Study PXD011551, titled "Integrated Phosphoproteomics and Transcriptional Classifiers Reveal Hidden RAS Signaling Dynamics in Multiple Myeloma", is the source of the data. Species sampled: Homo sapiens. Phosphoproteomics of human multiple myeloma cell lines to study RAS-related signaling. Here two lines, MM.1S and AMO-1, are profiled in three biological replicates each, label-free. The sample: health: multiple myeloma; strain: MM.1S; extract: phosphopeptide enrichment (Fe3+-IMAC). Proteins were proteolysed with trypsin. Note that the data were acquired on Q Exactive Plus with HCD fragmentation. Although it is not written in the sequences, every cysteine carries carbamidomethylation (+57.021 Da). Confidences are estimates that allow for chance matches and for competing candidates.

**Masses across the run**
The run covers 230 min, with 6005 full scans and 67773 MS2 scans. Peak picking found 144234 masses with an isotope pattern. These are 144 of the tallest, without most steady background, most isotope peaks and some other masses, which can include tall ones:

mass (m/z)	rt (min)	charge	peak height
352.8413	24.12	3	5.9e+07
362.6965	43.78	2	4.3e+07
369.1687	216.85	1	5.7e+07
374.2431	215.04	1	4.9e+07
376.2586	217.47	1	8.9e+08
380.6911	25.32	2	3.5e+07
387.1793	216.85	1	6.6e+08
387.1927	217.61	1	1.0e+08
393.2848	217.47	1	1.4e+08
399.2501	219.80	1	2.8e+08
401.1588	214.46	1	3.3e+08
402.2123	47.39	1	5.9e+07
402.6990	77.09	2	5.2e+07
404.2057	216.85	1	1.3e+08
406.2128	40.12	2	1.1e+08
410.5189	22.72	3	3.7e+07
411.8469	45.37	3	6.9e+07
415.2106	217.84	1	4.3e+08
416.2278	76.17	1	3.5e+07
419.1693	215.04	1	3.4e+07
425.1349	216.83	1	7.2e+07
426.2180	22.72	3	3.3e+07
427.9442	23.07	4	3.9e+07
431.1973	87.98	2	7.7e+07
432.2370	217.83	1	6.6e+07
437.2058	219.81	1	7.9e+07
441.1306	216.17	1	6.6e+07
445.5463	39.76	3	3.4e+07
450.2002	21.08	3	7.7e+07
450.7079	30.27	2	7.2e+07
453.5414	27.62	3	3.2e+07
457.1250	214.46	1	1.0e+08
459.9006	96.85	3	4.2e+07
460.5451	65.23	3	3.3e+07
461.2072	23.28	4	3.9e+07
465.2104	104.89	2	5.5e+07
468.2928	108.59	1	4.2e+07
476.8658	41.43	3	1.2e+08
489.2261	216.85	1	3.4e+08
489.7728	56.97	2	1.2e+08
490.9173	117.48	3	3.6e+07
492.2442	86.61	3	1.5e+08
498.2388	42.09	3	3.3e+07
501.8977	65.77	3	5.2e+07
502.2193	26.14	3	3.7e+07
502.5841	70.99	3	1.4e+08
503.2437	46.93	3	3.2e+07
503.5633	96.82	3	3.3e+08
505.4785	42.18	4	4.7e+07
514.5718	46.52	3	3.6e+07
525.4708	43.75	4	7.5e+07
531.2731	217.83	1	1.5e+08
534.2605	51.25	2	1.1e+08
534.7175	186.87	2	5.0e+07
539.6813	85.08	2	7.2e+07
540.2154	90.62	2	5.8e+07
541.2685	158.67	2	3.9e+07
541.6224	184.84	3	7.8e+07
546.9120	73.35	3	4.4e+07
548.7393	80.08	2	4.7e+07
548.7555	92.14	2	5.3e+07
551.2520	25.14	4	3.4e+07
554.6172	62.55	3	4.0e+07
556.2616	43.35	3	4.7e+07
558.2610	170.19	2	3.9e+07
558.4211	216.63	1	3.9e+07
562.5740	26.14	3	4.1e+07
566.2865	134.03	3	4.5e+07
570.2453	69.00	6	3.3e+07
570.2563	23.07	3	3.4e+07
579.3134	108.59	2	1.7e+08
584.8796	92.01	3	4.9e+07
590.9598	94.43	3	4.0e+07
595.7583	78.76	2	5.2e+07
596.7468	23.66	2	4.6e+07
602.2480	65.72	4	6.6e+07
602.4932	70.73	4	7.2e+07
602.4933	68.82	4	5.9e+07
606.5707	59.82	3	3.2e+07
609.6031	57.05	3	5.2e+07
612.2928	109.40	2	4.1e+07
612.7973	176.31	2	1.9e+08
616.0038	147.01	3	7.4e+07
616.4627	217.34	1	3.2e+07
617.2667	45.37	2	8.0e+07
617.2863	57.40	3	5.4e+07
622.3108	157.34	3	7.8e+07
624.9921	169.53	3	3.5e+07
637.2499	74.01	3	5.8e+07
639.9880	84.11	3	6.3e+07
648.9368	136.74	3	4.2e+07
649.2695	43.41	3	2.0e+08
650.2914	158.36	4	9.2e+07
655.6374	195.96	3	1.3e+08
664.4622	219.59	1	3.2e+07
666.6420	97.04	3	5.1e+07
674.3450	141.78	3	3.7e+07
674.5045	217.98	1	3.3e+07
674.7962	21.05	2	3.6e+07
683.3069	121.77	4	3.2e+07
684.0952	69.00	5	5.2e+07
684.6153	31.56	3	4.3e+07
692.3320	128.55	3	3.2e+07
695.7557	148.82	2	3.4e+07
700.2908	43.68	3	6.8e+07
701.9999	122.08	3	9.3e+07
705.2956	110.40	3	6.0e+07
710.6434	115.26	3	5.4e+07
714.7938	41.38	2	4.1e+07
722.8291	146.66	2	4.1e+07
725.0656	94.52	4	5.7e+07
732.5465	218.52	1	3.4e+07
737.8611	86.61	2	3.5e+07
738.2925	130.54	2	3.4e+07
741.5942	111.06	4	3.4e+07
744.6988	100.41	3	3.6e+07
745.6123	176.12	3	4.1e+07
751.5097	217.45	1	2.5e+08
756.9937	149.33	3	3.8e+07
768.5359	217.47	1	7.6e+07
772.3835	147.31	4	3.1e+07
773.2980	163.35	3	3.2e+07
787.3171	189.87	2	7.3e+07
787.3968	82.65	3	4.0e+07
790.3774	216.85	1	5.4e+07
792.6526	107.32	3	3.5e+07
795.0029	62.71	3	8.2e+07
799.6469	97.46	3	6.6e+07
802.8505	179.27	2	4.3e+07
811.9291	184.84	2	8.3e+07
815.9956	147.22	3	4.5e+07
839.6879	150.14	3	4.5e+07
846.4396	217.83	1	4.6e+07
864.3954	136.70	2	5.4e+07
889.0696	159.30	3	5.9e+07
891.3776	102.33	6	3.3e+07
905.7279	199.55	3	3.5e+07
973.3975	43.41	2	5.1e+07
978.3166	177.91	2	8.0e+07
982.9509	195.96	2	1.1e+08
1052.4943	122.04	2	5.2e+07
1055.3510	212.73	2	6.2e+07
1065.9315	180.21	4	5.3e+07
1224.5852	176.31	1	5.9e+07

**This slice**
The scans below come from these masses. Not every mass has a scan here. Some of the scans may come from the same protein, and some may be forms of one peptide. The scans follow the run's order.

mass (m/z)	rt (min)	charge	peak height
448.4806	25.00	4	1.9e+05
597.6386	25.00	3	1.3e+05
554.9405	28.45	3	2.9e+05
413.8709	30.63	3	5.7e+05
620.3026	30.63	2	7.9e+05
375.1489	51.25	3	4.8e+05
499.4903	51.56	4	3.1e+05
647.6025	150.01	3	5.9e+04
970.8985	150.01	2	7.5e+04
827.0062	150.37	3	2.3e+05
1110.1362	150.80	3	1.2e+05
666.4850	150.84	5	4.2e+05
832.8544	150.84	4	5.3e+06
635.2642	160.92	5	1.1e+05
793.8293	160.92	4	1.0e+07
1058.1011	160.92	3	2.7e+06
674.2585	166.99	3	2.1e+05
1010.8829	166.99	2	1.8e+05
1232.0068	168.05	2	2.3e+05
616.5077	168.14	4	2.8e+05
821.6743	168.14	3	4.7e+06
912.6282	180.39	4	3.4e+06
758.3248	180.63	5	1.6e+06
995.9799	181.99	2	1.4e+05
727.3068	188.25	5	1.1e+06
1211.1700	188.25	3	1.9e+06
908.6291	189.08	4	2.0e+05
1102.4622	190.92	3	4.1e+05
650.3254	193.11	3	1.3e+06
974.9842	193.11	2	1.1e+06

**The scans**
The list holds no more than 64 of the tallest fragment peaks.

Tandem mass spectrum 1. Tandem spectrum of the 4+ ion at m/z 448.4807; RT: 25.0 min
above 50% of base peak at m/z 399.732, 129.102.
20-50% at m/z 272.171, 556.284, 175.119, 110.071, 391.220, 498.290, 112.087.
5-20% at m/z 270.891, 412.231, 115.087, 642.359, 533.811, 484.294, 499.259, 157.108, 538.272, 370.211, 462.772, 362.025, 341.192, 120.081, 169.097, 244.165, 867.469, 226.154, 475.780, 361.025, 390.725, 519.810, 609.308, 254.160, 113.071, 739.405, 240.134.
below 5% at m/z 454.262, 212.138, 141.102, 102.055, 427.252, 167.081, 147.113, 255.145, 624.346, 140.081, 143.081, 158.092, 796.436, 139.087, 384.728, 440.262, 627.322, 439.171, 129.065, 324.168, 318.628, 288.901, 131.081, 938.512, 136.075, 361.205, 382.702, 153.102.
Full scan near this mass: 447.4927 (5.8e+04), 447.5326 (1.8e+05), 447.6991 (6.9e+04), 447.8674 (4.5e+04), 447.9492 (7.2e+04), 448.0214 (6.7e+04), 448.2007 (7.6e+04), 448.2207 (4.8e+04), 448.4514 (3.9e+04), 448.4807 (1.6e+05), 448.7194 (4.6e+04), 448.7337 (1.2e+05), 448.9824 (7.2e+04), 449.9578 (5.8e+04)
Peak annotations:
- y1, 175.119
- y2, 272.171
- y3, 439.171
- b9^2, 427.252
- b10^2, 462.772
- b11^2, 498.290
- b12^2, 533.811
- y1-18, 157.108
- y1-17, 158.092
- y2-18, 254.160
- y3-98, 341.192
- y4-98, 412.231
- y5-98, 499.259
- y6-98, 556.284
- y6-18^2, 318.628
- y7-98, 627.322
- b2-17, 169.097
- b3-18, 255.145
- b5-18, 440.262
- b10-17^2, 454.262
- internal-PAA, 240.134
- immonium R-17, 112.087
Sequence: KGSGKRPAAAAAAGSAS[Phospho]PR
Est. probability: 0.99
From: ATPase WRNIP1 (WRNIP1, Q96S55)

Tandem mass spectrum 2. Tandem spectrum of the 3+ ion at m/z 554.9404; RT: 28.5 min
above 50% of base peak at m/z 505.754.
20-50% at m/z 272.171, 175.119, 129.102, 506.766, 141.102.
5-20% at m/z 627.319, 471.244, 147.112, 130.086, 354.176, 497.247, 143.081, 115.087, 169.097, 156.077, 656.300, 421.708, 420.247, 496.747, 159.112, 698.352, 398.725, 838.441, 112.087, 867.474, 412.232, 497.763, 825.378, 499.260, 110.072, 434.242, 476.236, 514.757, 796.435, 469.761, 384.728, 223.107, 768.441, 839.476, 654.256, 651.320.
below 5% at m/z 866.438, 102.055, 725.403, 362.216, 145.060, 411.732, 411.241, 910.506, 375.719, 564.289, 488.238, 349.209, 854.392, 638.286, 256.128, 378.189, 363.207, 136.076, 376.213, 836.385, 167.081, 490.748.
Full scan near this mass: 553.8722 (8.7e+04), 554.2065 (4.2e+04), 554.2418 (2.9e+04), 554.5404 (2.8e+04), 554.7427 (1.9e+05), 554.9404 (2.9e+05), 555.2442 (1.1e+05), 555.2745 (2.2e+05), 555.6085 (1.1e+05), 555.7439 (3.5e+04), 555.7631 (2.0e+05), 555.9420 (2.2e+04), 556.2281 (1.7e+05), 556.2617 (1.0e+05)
Compared with scan 1, the neutral mass is about 128.09 Da lighter. The peaks in common include that scan's y1 and y2. Moved by the same mass, divided by the ion's charge: scan 1's b9^2 to 363.207 (b8^2 here), b10^2 to 398.725 (b9^2 here), b11^2 to 434.242 (b10^2 here), b12^2 to 469.761 (b11^2 here).
Peak annotations:
- y1, 175.119
- y2, 272.171
- y6, 654.256
- b2, 145.060
- b8, 725.403
- b8^2, 363.207
- b9, 796.435
- b9^2, 398.725
- b10, 867.474
- b10^2, 434.242
- b11^2, 469.761
- y4-98, 412.232
- y5-98, 499.260
- y7-98, 627.319
- y8-98, 698.352
- a9, 768.441
- immonium R-17, 112.087
Sequence: GSGKRPAAAAAAGSAS[Phospho]PR
Est. probability: 0.95
From: ATPase WRNIP1 (WRNIP1, Q96S55)

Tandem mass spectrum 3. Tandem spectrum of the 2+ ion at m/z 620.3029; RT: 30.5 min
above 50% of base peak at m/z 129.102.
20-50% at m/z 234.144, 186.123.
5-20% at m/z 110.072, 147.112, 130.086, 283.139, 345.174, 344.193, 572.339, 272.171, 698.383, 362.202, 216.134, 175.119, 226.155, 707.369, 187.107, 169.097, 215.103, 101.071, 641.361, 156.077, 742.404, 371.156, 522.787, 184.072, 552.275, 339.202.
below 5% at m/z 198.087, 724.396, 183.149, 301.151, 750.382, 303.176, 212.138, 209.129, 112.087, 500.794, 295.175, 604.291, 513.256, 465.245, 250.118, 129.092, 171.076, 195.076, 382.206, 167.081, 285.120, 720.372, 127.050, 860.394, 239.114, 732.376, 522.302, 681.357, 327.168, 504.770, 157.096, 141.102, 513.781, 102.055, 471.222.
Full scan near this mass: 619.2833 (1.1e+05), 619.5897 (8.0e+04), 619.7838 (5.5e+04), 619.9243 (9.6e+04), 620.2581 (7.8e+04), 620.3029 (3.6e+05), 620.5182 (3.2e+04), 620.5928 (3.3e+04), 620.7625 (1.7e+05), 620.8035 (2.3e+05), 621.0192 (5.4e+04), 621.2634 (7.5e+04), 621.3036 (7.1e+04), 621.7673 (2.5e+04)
Peak annotations:
- y1, 147.112
- y2, 234.144
- y3, 362.202
- y5, 572.339
- y9^2, 513.256
- b2, 215.103
- y1-18, 129.102
- y1-17, 130.086
- y2-18, 216.134
- y3-18, 344.193
- y3-17, 345.174
- y6-98, 641.361
- y7-98, 742.404
- b4-18, 382.206
- b8-18, 860.394
- a2, 187.107
- internal-DGK, 301.151
- internal-PIQ, 339.202
- immonium Q, 101.071
Sequence: VDGKTS[Phospho]PIQSK
Est. probability: 0.95
From: Growth arrest-specific protein 2 (GAS2, O43903)

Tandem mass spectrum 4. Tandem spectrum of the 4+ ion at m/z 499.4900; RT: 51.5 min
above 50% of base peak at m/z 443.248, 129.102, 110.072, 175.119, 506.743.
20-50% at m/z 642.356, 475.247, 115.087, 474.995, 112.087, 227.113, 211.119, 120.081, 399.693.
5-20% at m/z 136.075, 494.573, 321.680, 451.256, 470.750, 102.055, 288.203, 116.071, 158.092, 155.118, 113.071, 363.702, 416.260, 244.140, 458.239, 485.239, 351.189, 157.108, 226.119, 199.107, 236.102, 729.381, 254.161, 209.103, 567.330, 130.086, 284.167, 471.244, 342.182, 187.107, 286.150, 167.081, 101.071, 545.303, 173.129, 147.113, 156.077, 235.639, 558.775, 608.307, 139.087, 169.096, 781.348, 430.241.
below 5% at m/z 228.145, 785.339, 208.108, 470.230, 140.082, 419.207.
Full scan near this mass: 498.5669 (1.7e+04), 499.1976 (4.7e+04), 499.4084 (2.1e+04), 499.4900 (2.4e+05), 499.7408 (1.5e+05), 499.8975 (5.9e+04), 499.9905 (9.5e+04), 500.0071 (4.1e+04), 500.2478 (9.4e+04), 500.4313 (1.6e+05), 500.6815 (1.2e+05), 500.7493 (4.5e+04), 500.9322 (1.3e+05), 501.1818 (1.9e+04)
Peak annotations:
- y1, 175.119
- y3, 416.260
- y4, 545.303
- y5, 642.356
- y5^2, 321.680
- y7^2, 443.248
- b2, 228.145
- b4, 458.239
- y1-18, 157.108
- y1-17, 158.092
- y2-17, 286.150
- b2-17, 211.119
- b6-98^2, 342.182
- b7-98^2, 399.693
- b9-98^2, 506.743
- a4, 430.241
- parent-98^4, 474.995
- immonium Q, 101.071
- immonium E, 102.055
- immonium R-17, 112.087
- parent-98^4 M+1, 475.247
Sequence: ARTES[Phospho]RDVDSRPEIQR
Est. probability: 0.75
Close rivals: ART[Phospho]ESRDVDSRPEIQR, 0.20
Localization is not certain.
From: CKLF-like MARVEL transmembrane domain-containing protein 4 (CMTM4, Q8IZR5)

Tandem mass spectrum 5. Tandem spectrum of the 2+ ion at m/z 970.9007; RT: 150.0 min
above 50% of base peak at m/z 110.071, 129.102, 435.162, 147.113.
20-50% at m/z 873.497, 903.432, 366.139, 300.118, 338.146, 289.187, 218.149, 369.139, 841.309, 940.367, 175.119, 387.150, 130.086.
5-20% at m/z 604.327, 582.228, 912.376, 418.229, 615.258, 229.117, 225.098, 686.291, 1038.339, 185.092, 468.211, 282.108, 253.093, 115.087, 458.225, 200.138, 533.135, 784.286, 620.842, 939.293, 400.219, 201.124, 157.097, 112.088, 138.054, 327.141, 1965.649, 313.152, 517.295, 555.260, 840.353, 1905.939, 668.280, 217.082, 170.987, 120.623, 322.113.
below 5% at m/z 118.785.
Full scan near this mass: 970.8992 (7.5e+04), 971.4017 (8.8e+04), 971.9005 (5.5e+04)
Peak annotations:
- y1, 147.113
- y2, 218.149
- y3, 289.187
- y4, 418.229
- y5, 517.295
- y6, 604.327
- y9, 903.432
- b3, 366.139
- b4, 533.135
- b8, 939.293
- b9, 1038.339
- y1-18, 129.102
- y1-17, 130.086
- y2-18, 200.138
- y2-17, 201.124
- y4-18, 400.219
- b4-98, 435.162
- b5-98, 582.228
- b7-98, 784.286
- b8-98, 841.309
- b9-98, 940.367
- a3, 338.146
- internal-GV, 157.097
- internal-PS, 185.092
- internal-DH-28, 225.098
- internal-VE, 229.117
- internal-DH, 253.093
- internal-PSD-18, 282.108
- internal-PSD, 300.118
- internal-PSDS, 387.150
- internal-PSDSVE, 615.258
- immonium H, 110.071
Sequence: [Acetyl]-ADHS[Phospho]FSDGVPSDSVEAAK
Est. probability: 0.95
From: Nucleosome assembly protein 1-like 4 (NAP1L4, Q99733)

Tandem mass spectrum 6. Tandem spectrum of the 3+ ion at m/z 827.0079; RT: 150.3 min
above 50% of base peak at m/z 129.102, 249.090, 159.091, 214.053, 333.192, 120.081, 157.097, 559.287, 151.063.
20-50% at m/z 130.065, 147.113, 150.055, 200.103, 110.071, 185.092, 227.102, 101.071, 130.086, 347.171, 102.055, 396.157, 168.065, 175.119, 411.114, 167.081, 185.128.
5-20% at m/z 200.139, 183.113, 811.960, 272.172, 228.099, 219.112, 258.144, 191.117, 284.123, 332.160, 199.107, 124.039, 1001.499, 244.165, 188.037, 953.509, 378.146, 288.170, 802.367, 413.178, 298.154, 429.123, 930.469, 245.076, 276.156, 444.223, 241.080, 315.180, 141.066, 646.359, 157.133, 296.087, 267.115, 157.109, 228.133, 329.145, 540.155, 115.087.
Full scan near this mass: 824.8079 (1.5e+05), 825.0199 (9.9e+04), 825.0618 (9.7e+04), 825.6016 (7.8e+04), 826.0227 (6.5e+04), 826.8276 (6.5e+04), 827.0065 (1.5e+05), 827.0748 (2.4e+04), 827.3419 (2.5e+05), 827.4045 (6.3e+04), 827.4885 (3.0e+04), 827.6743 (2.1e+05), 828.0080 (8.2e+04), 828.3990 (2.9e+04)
Peak annotations:
- y1, 147.113
- y2, 333.192
- y4, 559.287
- y6, 802.367
- y7, 930.469
- y8, 1001.499
- b2, 249.090
- b3, 396.157
- y1-18, 129.102
- y1-17, 130.086
- y2-18, 315.180
- y3-18, 444.223
- b2-64, 185.092
- b3-64, 332.160
- b3-18, 378.146
- internal-FAQ, 347.171
- immonium Q, 101.071
- immonium E, 102.055
- immonium F, 120.081
- immonium W, 159.091
Sequence: TM[Oxidation]FAQVES[Phospho]DDEEAKNEPEWK
Est. probability: 0.90
From: WD repeat-containing protein 70 (WDR70, Q9NW82)

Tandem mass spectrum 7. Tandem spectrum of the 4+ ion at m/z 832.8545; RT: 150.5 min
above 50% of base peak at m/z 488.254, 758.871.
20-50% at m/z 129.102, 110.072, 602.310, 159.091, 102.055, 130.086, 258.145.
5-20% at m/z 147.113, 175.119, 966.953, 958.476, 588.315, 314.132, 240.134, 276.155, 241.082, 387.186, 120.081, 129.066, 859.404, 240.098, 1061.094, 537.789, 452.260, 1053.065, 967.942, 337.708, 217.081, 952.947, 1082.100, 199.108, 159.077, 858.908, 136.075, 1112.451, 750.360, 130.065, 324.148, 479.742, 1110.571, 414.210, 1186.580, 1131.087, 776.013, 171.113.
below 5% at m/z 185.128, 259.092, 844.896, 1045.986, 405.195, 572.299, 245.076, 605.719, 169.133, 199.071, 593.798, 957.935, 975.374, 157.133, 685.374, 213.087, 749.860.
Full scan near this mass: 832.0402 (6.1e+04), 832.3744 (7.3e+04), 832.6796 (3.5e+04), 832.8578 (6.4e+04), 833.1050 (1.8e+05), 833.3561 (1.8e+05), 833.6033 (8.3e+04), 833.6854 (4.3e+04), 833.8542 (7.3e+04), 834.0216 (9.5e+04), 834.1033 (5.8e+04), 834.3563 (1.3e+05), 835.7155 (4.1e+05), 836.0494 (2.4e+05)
Peak annotations:
- y1, 147.113
- y2, 276.155
- y3, 405.195
- y9^2, 605.719
- b8^2, 488.254
- b9^2, 537.789
- b10^2, 602.310
- b13^2, 758.871
- b15^2, 858.908
- b17^2, 966.953
- y1-18, 129.102
- y1-17, 130.086
- y2-18, 258.145
- y3-18, 387.186
- y9-98, 1112.451
- b4-17, 572.299
- b5-17, 685.374
- b8-17, 958.476
- b8-17^2, 479.742
- b10-17, 1186.580
- b10-17^2, 593.798
- b13-18^2, 749.860
- b13-17^2, 750.360
- b17-18^2, 957.935
- internal-TG, 159.077
- internal-PT-28, 171.113
- internal-TD-18, 199.071
- internal-PT, 199.108
- internal-TD, 217.081
- internal-EE-18, 241.082
- internal-EE, 259.092
- internal-PTD, 314.132
- internal-WH, 324.148
- immonium E, 102.055
- immonium H, 110.072
- immonium F, 120.081
- immonium W, 159.091
- b15^2 M+1, 859.404
Sequence: RREFITGDVEPTDAESEWHS[Phospho]ENEEEEK
Est. probability: 0.90
From: Nucleosome assembly protein 1-like 4 (NAP1L4, Q99733)

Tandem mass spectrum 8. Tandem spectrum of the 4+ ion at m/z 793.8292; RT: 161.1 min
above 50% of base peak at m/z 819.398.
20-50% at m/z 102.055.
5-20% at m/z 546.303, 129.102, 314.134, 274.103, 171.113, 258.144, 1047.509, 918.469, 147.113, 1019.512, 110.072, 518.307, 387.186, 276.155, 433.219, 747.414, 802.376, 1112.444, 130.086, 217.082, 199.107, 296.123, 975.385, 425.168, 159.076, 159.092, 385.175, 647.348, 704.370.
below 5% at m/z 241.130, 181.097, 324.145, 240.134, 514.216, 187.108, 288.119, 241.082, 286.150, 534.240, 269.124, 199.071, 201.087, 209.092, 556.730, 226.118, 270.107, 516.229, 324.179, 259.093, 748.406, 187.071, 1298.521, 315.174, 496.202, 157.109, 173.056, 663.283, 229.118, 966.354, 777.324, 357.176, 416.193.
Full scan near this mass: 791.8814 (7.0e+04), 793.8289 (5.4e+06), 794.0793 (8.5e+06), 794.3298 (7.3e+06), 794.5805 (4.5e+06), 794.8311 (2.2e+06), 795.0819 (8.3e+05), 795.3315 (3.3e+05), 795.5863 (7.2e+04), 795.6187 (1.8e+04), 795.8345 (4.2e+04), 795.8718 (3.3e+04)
Peak annotations:
- y1, 147.113
- y2, 276.155
- y4, 534.240
- y5, 663.283
- y6, 777.324
- b2, 286.150
- b3, 433.219
- b4, 546.303
- b5, 647.348
- b5^2, 324.179
- b6, 704.370
- b7, 819.398
- b8, 918.469
- b9, 1047.509
- y1-18, 129.102
- y1-17, 130.086
- y2-18, 258.144
- y3-18, 387.186
- y4-18, 516.229
- y8-98, 975.385
- y9-98, 1112.444
- y9-98^2, 556.730
- y10-98, 1298.521
- b2-17, 269.124
- b3-17, 416.193
- b5-18^2, 315.174
- b7-17, 802.376
- a4, 518.307
- a9, 1019.512
- internal-TG, 159.076
- internal-PT-28, 171.113
- internal-GD, 173.056
- internal-PT-18, 181.097
- internal-DA, 187.071
- internal-TD-18, 199.071
- internal-PT, 199.107
- internal-AE, 201.087
- internal-TD, 217.082
- internal-VE, 229.118
- internal-EE-18, 241.082
- internal-EE, 259.093
- internal-TDA-18, 270.107
- internal-TGD, 274.103
- internal-TDA, 288.119
- internal-PTD-18, 296.123
- internal-PTD, 314.134
- internal-WH, 324.145
- internal-PTDAE, 514.216
- immonium E, 102.055
- immonium H, 110.072
- immonium W, 159.092
Sequence: REFITGDVEPTDAESEWHS[Phospho]ENEEEEK
Est. probability: 0.99
From: Nucleosome assembly protein 1-like 4 (NAP1L4, Q99733)

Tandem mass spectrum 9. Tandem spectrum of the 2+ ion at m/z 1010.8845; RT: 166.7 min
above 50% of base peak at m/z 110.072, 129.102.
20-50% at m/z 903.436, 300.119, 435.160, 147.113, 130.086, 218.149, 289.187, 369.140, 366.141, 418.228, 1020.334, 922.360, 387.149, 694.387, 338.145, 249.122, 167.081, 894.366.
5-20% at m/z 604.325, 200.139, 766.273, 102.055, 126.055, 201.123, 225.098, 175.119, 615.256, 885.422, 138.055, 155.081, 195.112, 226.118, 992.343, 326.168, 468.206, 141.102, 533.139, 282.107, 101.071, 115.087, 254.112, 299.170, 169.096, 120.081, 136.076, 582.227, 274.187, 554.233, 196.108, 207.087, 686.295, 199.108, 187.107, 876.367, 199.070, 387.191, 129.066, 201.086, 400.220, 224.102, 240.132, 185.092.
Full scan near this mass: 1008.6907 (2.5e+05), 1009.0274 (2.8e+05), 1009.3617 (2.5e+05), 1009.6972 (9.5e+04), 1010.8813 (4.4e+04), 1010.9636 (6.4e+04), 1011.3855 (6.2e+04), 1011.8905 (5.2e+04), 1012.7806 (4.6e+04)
Compared with scan 5, this peptide measures about 79.97 Da heavier. Recurring here: that scan's b3, b4, y1, y2, y3, y4, y6 and y9.
Peak annotations:
- y1, 147.113
- y2, 218.149
- y3, 289.187
- y4, 418.228
- y6, 604.325
- y9, 903.436
- b3, 366.141
- b4, 533.139
- y1-18, 129.102
- y1-17, 130.086
- y2-18, 200.139
- y2-17, 201.123
- y4-18, 400.220
- y9-18, 885.422
- b4-98, 435.160
- b5-98, 582.227
- a2, 201.086
- a3, 338.145
- internal-PS-18, 167.081
- internal-SV-18, 169.096
- internal-PS, 185.092
- internal-SV, 187.107
- internal-PSD-18, 282.107
- internal-PSD, 300.119
- internal-PSDS, 387.149
- immonium E, 102.055
- immonium H, 110.072
- immonium F, 120.081
Sequence: [Acetyl]-ADHS[Phospho]FS[Phospho]DGVPSDSVEAAK
Est. probability: 0.99
From: Nucleosome assembly protein 1-like 4 (NAP1L4, Q99733)

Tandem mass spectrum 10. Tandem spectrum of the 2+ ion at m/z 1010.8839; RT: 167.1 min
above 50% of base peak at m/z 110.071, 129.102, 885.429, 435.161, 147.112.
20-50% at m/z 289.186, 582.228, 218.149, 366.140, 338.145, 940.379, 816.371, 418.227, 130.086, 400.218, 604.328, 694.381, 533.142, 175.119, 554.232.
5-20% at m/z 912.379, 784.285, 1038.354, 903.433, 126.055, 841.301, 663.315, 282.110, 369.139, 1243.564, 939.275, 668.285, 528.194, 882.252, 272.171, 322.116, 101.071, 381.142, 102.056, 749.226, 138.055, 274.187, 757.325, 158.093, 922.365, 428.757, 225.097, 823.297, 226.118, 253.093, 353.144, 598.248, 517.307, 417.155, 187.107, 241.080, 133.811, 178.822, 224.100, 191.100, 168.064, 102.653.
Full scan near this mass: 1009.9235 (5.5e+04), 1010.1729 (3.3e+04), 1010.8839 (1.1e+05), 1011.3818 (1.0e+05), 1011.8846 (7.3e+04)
The same precursor as scan 9 and at about the same time. A modification may sit on another residue here, which would move the fragments between the two sites. The peaks in common include scan 9's b3, b4, y1, y2, y3, y4 and y6.
Peak annotations:
- y1, 147.112
- y2, 218.149
- y3, 289.186
- y4, 418.227
- y6, 604.328
- b3, 366.140
- b4, 533.142
- b9, 1038.354
- y1-18, 129.102
- y1-17, 130.086
- y4-18, 400.218
- y9-98, 885.429
- b4-98, 435.161
- b5-98, 582.228
- b6-18, 749.226
- b7-98, 784.285
- b8-98, 841.301
- b9-98, 940.379
- a3, 338.145
- internal-SV, 187.107
- internal-DH-28, 225.097
- internal-DH, 253.093
- immonium E, 102.056
- immonium H, 110.071
Sequence: [Acetyl]-ADHS[Phospho]FSDGVPS[Phospho]DSVEAAK
Est. probability: 0.98
From: Nucleosome assembly protein 1-like 4 (NAP1L4, Q99733)

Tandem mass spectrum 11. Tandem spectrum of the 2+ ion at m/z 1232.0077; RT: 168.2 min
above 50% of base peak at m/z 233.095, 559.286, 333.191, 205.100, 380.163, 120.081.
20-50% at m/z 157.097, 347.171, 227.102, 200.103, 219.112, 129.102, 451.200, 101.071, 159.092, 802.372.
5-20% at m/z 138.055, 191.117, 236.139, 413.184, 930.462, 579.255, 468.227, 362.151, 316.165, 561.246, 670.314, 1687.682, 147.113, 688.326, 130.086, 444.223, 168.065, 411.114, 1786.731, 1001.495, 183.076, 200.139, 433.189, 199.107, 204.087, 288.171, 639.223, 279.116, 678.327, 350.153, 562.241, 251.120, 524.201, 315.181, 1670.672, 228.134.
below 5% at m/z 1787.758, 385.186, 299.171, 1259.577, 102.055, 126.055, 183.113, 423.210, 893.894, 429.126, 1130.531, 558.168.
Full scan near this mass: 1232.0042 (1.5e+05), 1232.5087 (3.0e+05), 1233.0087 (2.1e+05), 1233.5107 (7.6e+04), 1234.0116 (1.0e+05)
Against scan 6, this peptide measures about 16.00 Da lighter. Shared peaks include scan 6's y1, y2, y4, y6, y7 and y8. Shifted by that mass: scan 6's b2 to 233.095, b3 to 380.163.
Peak annotations:
- y1, 147.113
- y2, 333.191
- y4, 559.286
- y5, 688.326
- y6, 802.372
- y7, 930.462
- y8, 1001.495
- y10, 1259.577
- b2, 233.095
- b3, 380.163
- b4, 451.200
- b5, 579.255
- b6, 678.327
- y1-18, 129.102
- y1-17, 130.086
- y2-18, 315.181
- y2-17, 316.165
- y3-18, 444.223
- y5-18, 670.314
- y15-98^2, 893.894
- b3-18, 362.151
- b4-18, 433.189
- b5-18, 561.246
- a2, 205.100
- internal-FA-28, 191.117
- internal-EP-28, 199.107
- internal-AQ, 200.103
- internal-AK, 200.139
- internal-FA, 219.112
- internal-EP, 227.102
- internal-QV, 228.134
- internal-MF-28, 251.120
- internal-MF, 279.116
- internal-AQV, 299.171
- internal-FAQ, 347.171
- internal-MFA, 350.153
- internal-PEW, 413.184
- immonium Q, 101.071
- immonium E, 102.055
- immonium F, 120.081
- immonium W, 159.092
Sequence: TMFAQVES[Phospho]DDEEAKNEPEWK
Est. probability: 0.99
From: WD repeat-containing protein 70 (WDR70, Q9NW82)

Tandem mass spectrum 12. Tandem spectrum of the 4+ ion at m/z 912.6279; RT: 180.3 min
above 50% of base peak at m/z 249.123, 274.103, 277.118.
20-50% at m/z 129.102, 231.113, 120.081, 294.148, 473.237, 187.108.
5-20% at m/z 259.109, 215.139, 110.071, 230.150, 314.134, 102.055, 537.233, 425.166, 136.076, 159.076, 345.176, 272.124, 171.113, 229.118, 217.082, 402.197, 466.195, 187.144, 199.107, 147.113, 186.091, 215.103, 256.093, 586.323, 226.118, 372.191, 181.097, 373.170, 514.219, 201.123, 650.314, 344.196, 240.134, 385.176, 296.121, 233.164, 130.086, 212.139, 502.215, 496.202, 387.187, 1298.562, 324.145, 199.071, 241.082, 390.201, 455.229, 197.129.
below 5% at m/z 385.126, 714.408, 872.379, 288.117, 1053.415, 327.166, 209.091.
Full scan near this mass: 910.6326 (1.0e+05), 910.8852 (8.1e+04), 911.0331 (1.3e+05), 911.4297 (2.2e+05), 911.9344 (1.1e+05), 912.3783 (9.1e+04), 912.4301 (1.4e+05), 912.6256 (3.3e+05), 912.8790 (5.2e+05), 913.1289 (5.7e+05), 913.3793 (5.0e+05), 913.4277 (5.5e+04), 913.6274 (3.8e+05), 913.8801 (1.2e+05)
Peak annotations:
- y1, 147.113
- y2, 294.148
- y4, 466.195
- y5, 537.233
- y6, 650.314
- b2, 277.118
- b3, 390.201
- y1-18, 129.102
- y1-17, 130.086
- y2-64, 230.150
- y3-64, 345.176
- y4-64, 402.197
- y6-64, 586.323
- y7-64, 714.408
- y15-98^2, 872.379
- b2-18, 259.109
- b3-18, 372.191
- b4-18, 473.237
- a1, 102.055
- a2, 249.123
- internal-TG, 159.076
- internal-PT-28, 171.113
- internal-PT-18, 181.097
- internal-DV-28, 187.108
- internal-IT-28, 187.144
- internal-IT-18, 197.129
- internal-TD-18, 199.071
- internal-PT, 199.107
- internal-VE-28, 201.123
- internal-DV, 215.103
- internal-IT, 215.139
- internal-TD, 217.082
- internal-VE, 229.118
- internal-TGD-18, 256.093
- internal-GDV, 272.124
- internal-TGD, 274.103
- internal-TDA, 288.117
- internal-PTD, 314.134
- internal-WH, 324.145
- internal-TGDV, 373.170
- internal-EEK, 387.187
- immonium H, 110.071
- immonium F, 120.081
Sequence: EFITGDVEPTDAESEWHS[Phospho]ENEEEEKLAGDM[Oxidation]K
Est. probability: 0.70
Close rivals: EFITGDVEPTDAES[Phospho]EWHSENEEEEKLAGDM[Oxidation]K, 0.10; EFITGDVEPT[Phospho]DAESEWHSENEEEEKLAGDM[Oxidation]K, 0.05
Localization is not certain.
From: Nucleosome assembly protein 1-like 4 (NAP1L4, Q99733)

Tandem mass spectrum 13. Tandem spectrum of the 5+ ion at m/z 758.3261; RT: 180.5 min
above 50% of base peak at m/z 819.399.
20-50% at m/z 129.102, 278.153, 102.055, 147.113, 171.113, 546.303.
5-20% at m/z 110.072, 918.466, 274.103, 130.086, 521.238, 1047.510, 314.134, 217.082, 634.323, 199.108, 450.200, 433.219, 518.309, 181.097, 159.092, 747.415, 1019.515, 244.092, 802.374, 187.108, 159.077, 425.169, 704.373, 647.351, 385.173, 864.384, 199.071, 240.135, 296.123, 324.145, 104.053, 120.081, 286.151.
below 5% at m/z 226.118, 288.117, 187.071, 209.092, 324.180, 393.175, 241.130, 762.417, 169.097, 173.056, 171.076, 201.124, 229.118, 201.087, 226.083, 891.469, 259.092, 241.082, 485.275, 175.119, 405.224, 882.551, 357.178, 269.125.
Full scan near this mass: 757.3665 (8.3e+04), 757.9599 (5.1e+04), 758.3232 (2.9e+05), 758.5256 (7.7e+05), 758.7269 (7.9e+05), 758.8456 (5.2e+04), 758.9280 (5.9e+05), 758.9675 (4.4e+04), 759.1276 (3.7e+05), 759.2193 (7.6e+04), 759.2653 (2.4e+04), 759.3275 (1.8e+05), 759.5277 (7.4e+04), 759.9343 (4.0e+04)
Compared with scan 8, the neutral mass is about 615.31 Da heavier. Recurring here: that scan's b4, b5, b5^2, b6, b7, b8, b9 and y1.
Peak annotations:
- y1, 147.113
- y2, 278.153
- y3, 393.175
- y4, 450.200
- y5, 521.238
- y6, 634.323
- y7, 762.417
- b2, 286.151
- b3, 433.219
- b4, 546.303
- b5, 647.351
- b5^2, 324.180
- b6, 704.373
- b7, 819.399
- b8, 918.466
- b9, 1047.510
- y1-18, 129.102
- y1-17, 130.086
- y15-98^2, 864.384
- b2-17, 269.125
- b7-17, 802.374
- a3, 405.224
- a4, 518.309
- a9, 1019.515
- internal-TG, 159.077
- internal-PT-28, 171.113
- internal-GD, 173.056
- internal-PT-18, 181.097
- internal-DA, 187.071
- internal-TD-18, 199.071
- internal-PT, 199.108
- internal-AE, 201.087
- internal-VE-28, 201.124
- internal-TD, 217.082
- internal-EN-18, 226.083
- internal-VE, 229.118
- internal-EE-18, 241.082
- internal-EN, 244.092
- internal-EE, 259.092
- internal-TGD, 274.103
- internal-TDA, 288.117
- internal-PTD-18, 296.123
- internal-PTD, 314.134
- internal-WH, 324.145
- internal-LAGD, 357.178
- internal-PTDA, 385.173
- immonium E, 102.055
- immonium M, 104.053
- immonium H, 110.072
- immonium F, 120.081
- immonium W, 159.092
Sequence: REFITGDVEPTDAESEWHS[Phospho]ENEEEEKLAGDMK
Est. probability: 0.80
Close rivals: REFITGDVEPTDAES[Phospho]EWHSENEEEEKLAGDMK, 0.15; REFITGDVEPT[Phospho]DAESEWHSENEEEEKLAGDMK, 0.05
Localization is not certain.
From: Nucleosome assembly protein 1-like 4 (NAP1L4, Q99733)

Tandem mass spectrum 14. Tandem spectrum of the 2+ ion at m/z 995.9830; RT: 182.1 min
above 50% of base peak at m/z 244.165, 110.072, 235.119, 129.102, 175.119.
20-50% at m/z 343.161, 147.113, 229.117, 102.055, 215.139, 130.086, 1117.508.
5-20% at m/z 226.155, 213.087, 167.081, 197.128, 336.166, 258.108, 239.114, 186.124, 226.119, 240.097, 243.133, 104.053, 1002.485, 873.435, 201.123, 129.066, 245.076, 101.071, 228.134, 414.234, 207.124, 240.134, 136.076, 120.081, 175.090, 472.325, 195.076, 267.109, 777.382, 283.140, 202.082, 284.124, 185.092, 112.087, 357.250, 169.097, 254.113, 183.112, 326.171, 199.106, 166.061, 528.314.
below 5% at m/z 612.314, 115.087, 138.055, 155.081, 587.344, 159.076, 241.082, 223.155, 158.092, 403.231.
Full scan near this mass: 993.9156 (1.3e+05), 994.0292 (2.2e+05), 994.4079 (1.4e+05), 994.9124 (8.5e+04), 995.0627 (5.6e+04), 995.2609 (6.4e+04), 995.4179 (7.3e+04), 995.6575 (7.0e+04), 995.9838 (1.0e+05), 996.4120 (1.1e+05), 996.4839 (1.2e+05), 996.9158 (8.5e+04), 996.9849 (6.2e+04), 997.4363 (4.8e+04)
Peak annotations:
- y1, 147.113
- y2, 244.165
- y3, 357.250
- y5, 587.344
- b2, 229.117
- b3, 343.161
- y1-18, 129.102
- y1-17, 130.086
- y2-18, 226.155
- a2, 201.123
- immonium E, 102.055
- immonium H, 110.072
- immonium Y, 136.076
Sequence: LDNVPHT[Phospho]PSSYIETLPK
Est. probability: 0.45
Close rivals: LDNVPHTPS[Phospho]SYIETLPK, 0.20; LDNVPHTPSSY[Phospho]IETLPK, 0.10; LDNVPHTPSS[Phospho]YIETLPK, 0.10
Localization is not certain.
From: Nucleosome assembly protein 1-like 4 (NAP1L4, Q99733)

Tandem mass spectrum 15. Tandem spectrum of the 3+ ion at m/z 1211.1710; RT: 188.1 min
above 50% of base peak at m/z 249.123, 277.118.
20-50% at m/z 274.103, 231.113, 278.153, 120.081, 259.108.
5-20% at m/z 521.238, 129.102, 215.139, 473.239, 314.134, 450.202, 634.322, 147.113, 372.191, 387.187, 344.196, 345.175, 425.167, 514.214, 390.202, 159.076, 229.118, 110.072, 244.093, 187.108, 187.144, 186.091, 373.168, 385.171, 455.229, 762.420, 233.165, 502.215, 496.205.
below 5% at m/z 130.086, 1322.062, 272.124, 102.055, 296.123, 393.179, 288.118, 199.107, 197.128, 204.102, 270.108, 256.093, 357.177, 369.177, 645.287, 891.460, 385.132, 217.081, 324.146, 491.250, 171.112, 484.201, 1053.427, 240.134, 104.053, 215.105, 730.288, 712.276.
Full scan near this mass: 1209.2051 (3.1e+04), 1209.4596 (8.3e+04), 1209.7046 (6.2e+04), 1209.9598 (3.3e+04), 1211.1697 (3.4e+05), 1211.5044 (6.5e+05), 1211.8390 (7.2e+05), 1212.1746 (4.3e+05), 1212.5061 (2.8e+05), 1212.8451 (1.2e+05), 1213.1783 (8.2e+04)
Peak annotations:
- y1, 147.113
- y2, 278.153
- y3, 393.179
- y4, 450.202
- y5, 521.238
- y6, 634.322
- y7, 762.420
- y8, 891.460
- b2, 277.118
- b3, 390.202
- b4, 491.250
- y1-18, 129.102
- y1-17, 130.086
- b2-18, 259.108
- b3-18, 372.191
- b4-18, 473.239
- b6-18, 645.287
- a1, 102.055
- a2, 249.123
- internal-TG, 159.076
- internal-PT-28, 171.112
- internal-IT-28, 187.144
- internal-IT-18, 197.128
- internal-PT, 199.107
- internal-IT, 215.139
- internal-TD, 217.081
- internal-VE, 229.118
- internal-EN, 244.093
- internal-TGD-18, 256.093
- internal-TDA-18, 270.108
- internal-GDV, 272.124
- internal-TGD, 274.103
- internal-TDA, 288.118
- internal-PTD-18, 296.123
- internal-PTD, 314.134
- internal-WH, 324.146
- internal-LAGD, 357.177
- internal-EEK-18, 369.177
- internal-TGDV, 373.168
- internal-PTDA, 385.171
- internal-EEK, 387.187
- internal-PTDAE, 514.214
- immonium M, 104.053
- immonium H, 110.072
- immonium F, 120.081
Sequence: EFITGDVEPTDAESEWHS[Phospho]ENEEEEKLAGDMK
Est. probability: 0.50
Close rivals: EFITGDVEPTDAES[Phospho]EWHSENEEEEKLAGDMK, 0.30; EFITGDVEPT[Phospho]DAESEWHSENEEEEKLAGDMK, 0.10
Localization is not certain.
From: Nucleosome assembly protein 1-like 4 (NAP1L4, Q99733)

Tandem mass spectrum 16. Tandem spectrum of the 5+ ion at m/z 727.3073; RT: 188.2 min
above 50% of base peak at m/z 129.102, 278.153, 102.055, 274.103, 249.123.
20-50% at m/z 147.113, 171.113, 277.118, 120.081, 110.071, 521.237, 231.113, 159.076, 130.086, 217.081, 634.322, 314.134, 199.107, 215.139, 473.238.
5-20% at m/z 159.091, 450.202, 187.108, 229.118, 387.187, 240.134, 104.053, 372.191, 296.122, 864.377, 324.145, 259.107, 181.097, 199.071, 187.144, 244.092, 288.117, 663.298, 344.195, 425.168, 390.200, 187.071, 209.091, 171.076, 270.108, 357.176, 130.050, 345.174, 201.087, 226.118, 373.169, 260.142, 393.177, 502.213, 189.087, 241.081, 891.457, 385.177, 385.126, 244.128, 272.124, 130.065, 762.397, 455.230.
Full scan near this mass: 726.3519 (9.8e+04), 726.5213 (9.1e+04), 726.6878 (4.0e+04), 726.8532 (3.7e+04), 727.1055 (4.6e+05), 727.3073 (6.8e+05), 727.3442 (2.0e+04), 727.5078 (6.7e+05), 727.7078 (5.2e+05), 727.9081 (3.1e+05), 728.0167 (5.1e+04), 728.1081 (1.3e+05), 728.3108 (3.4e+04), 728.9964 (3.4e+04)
Peak annotations:
- y1, 147.113
- y2, 278.153
- y3, 393.177
- y4, 450.202
- y5, 521.237
- y6, 634.322
- y8, 891.457
- b2, 277.118
- b3, 390.200
- b6, 663.298
- y1-18, 129.102
- y1-17, 130.086
- y2-18, 260.142
- y15-98^2, 864.377
- b2-18, 259.107
- b3-18, 372.191
- b4-18, 473.238
- a1, 102.055
- a2, 249.123
- internal-TG, 159.076
- internal-PT-28, 171.113
- internal-PT-18, 181.097
- internal-DA, 187.071
- internal-IT-28, 187.144
- internal-TD-28, 189.087
- internal-TD-18, 199.071
- internal-PT, 199.107
- internal-AE, 201.087
- internal-IT, 215.139
- internal-TD, 217.081
- internal-VE, 229.118
- internal-EN, 244.092
- internal-TDA-18, 270.108
- internal-GDV, 272.124
- internal-TGD, 274.103
- internal-TDA, 288.117
- internal-PTD-18, 296.122
- internal-PTD, 314.134
- internal-WH, 324.145
- internal-LAGD, 357.176
- internal-TGDV, 373.169
- internal-EEK, 387.187
- immonium M, 104.053
- immonium H, 110.071
- immonium F, 120.081
- immonium W, 159.091
Sequence: EFITGDVEPTDAESEWHS[Phospho]ENEEEEKLAGDMK with an M+1 precursor
Est. probability: 0.75
Close rivals: EFITGDVEPTDAES[Phospho]EWHSENEEEEKLAGDMK with an M+1 precursor, 0.05; none of these, 0.20
Localization is not certain.
From: Nucleosome assembly protein 1-like 4 (NAP1L4, Q99733)

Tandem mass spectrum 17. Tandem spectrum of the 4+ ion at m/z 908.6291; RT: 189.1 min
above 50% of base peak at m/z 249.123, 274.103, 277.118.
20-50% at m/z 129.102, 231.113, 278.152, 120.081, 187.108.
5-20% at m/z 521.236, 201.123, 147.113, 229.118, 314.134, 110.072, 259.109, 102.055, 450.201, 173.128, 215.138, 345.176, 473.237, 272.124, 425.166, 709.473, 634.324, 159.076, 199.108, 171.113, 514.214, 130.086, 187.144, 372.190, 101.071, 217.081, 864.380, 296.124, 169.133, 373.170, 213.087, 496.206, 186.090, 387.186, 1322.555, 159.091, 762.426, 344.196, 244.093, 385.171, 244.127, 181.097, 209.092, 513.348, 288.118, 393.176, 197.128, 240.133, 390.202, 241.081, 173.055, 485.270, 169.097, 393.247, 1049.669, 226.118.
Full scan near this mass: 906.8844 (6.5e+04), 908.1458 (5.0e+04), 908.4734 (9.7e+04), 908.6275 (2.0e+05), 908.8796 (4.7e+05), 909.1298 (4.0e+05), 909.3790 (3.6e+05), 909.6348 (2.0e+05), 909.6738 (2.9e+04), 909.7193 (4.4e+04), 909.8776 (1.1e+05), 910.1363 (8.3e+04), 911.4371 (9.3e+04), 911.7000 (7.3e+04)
Peak annotations:
- y1, 147.113
- y2, 278.152
- y3, 393.176
- y4, 450.201
- y5, 521.236
- y6, 634.324
- y7, 762.426
- b2, 277.118
- b3, 390.202
- y1-18, 129.102
- y1-17, 130.086
- y15-98^2, 864.380
- b2-18, 259.109
- b3-18, 372.190
- b4-18, 473.237
- a1, 102.055
- a2, 249.123
- internal-TG, 159.076
- internal-PT-28, 171.113
- internal-GD, 173.055
- internal-PT-18, 181.097
- internal-IT-28, 187.144
- internal-IT-18, 197.128
- internal-PT, 199.108
- internal-VE-28, 201.123
- internal-IT, 215.138
- internal-TD, 217.081
- internal-VE, 229.118
- internal-EN, 244.093
- internal-GDV, 272.124
- internal-TGD, 274.103
- internal-TDA, 288.118
- internal-PTD-18, 296.124
- internal-PTD, 314.134
- internal-TGDV, 373.170
- internal-PTDA, 385.171
- internal-EEK, 387.186
- internal-PTDAE, 514.214
- immonium H, 110.072
- immonium F, 120.081
- immonium W, 159.091
Sequence: EFITGDVEPTDAESEWHS[Phospho]ENEEEEKLAGDMK
Est. probability: 0.70
Close rivals: EFITGDVEPTDAES[Phospho]EWHSENEEEEKLAGDMK, 0.10; EFITGDVEPT[Phospho]DAESEWHSENEEEEKLAGDMK, 0.05
Localization is not certain.
From: Nucleosome assembly protein 1-like 4 (NAP1L4, Q99733)

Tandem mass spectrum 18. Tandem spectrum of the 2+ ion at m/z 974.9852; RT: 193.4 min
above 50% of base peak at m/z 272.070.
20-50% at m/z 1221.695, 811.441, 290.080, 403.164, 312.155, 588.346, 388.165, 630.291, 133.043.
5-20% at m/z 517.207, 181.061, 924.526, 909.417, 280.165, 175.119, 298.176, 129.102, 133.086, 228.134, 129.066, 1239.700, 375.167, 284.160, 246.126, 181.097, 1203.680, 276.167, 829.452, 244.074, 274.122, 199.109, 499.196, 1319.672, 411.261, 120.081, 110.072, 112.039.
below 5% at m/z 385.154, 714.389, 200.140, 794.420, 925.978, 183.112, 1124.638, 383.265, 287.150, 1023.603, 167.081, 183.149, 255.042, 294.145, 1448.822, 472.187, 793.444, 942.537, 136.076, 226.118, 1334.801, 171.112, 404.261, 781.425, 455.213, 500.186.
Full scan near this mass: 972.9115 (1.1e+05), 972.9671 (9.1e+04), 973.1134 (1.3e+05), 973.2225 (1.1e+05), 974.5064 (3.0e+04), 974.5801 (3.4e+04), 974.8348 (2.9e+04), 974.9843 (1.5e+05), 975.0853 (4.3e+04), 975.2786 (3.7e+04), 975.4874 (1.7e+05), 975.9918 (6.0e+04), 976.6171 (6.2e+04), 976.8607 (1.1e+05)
Peak annotations:
- y1, 175.119
- y2, 276.167
- y3, 404.261
- y5, 588.346
- y8, 909.417
- y8^2, 455.213
- y12, 1319.672
- b2, 290.080
- b3, 403.164
- b4, 517.207
- b5, 630.291
- y7-98, 714.389
- y8-98, 811.441
- y9-98, 924.526
- y10-98, 1023.603
- y11-98, 1124.638
- y12-98, 1221.695
- y14-98, 1448.822
- b2-18, 272.070
- b3-18, 385.154
- b4-18, 499.196
- a3, 375.167
- internal-PT-28, 171.112
- internal-PT-18, 181.097
- internal-PT, 199.109
- internal-IN-28, 200.140
- internal-IN, 228.134
- internal-CI-28, 246.126
- internal-CI, 274.122
- internal-PTV-18, 280.165
- internal-PTV, 298.176
- internal-CIN, 388.165
- internal-LPTV, 411.261
- immonium C(cam), 133.043
Sequence: [Acetyl]-SCINLPTVLPGS[Phospho]PSKTR
Est. probability: 0.99
From: Thymidine kinase, cytosolic (TK1, P04183)

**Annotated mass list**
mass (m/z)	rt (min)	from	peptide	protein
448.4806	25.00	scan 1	KGSGKRPAAAAAAGSAS[Phospho]PR	WRNIP1
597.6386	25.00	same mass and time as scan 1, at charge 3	KGSGKRPAAAAAAGSAS[Phospho]PR	WRNIP1
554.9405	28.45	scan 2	GSGKRPAAAAAAGSAS[Phospho]PR	WRNIP1
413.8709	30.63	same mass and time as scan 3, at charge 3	VDGKTS[Phospho]PIQSK	GAS2
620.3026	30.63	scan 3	VDGKTS[Phospho]PIQSK	GAS2
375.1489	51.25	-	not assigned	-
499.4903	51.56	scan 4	ARTES[Phospho]RDVDSRPEIQR (site uncertain)	CMTM4
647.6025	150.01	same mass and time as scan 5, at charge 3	[Acetyl]-ADHS[Phospho]FSDGVPSDSVEAAK	NAP1L4
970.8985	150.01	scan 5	[Acetyl]-ADHS[Phospho]FSDGVPSDSVEAAK	NAP1L4
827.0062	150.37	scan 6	TM[Oxidation]FAQVES[Phospho]DDEEAKNEPEWK	WDR70
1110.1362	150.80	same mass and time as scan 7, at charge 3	RREFITGDVEPTDAESEWHS[Phospho]ENEEEEK	NAP1L4
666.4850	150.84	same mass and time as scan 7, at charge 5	RREFITGDVEPTDAESEWHS[Phospho]ENEEEEK	NAP1L4
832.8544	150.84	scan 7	RREFITGDVEPTDAESEWHS[Phospho]ENEEEEK	NAP1L4
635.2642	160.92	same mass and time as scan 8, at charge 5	REFITGDVEPTDAESEWHS[Phospho]ENEEEEK	NAP1L4
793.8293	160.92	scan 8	REFITGDVEPTDAESEWHS[Phospho]ENEEEEK	NAP1L4
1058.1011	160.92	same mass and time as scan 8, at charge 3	REFITGDVEPTDAESEWHS[Phospho]ENEEEEK	NAP1L4
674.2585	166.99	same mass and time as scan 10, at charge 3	[Acetyl]-ADHS[Phospho]FSDGVPS[Phospho]DSVEAAK	NAP1L4
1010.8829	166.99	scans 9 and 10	[Acetyl]-ADHS[Phospho]FS[Phospho]DGVPSDSVEAAK	NAP1L4
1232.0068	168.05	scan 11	TMFAQVES[Phospho]DDEEAKNEPEWK	WDR70
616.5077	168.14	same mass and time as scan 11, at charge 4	TMFAQVES[Phospho]DDEEAKNEPEWK	WDR70
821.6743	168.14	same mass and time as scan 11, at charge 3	TMFAQVES[Phospho]DDEEAKNEPEWK	WDR70
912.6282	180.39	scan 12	EFITGDVEPTDAESEWHS[Phospho]ENEEEEKLAGDM[Oxidation]K (site uncertain)	NAP1L4
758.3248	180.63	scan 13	REFITGDVEPTDAESEWHS[Phospho]ENEEEEKLAGDMK (site uncertain)	NAP1L4
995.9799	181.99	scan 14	LDNVPHT[Phospho]PSSYIETLPK (site uncertain)	NAP1L4
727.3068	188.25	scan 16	EFITGDVEPTDAESEWHS[Phospho]ENEEEEKLAGDMK with an M+1 precursor (site uncertain)	NAP1L4
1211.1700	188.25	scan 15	EFITGDVEPTDAESEWHS[Phospho]ENEEEEKLAGDMK (site uncertain)	NAP1L4
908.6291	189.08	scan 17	EFITGDVEPTDAESEWHS[Phospho]ENEEEEKLAGDMK (site uncertain)	NAP1L4
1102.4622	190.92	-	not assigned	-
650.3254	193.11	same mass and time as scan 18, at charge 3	[Acetyl]-SCINLPTVLPGS[Phospho]PSKTR	TK1
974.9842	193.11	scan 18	[Acetyl]-SCINLPTVLPGS[Phospho]PSKTR	TK1

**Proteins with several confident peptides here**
- Scans 1 and 2: 2 peptides of ATPase WRNIP1 (WRNIP1, Q96S55). These scans cover residues 137-155 of its 665 residues.
- Scans 5, 7, 8, 9, 10, 12, 13, 14, 15, 16 and 17: 6 peptides of Nucleosome assembly protein 1-like 4 (NAP1L4, Q99733). These scans cover residues 2-19, 45-61 and 106-138 of its 375 residues.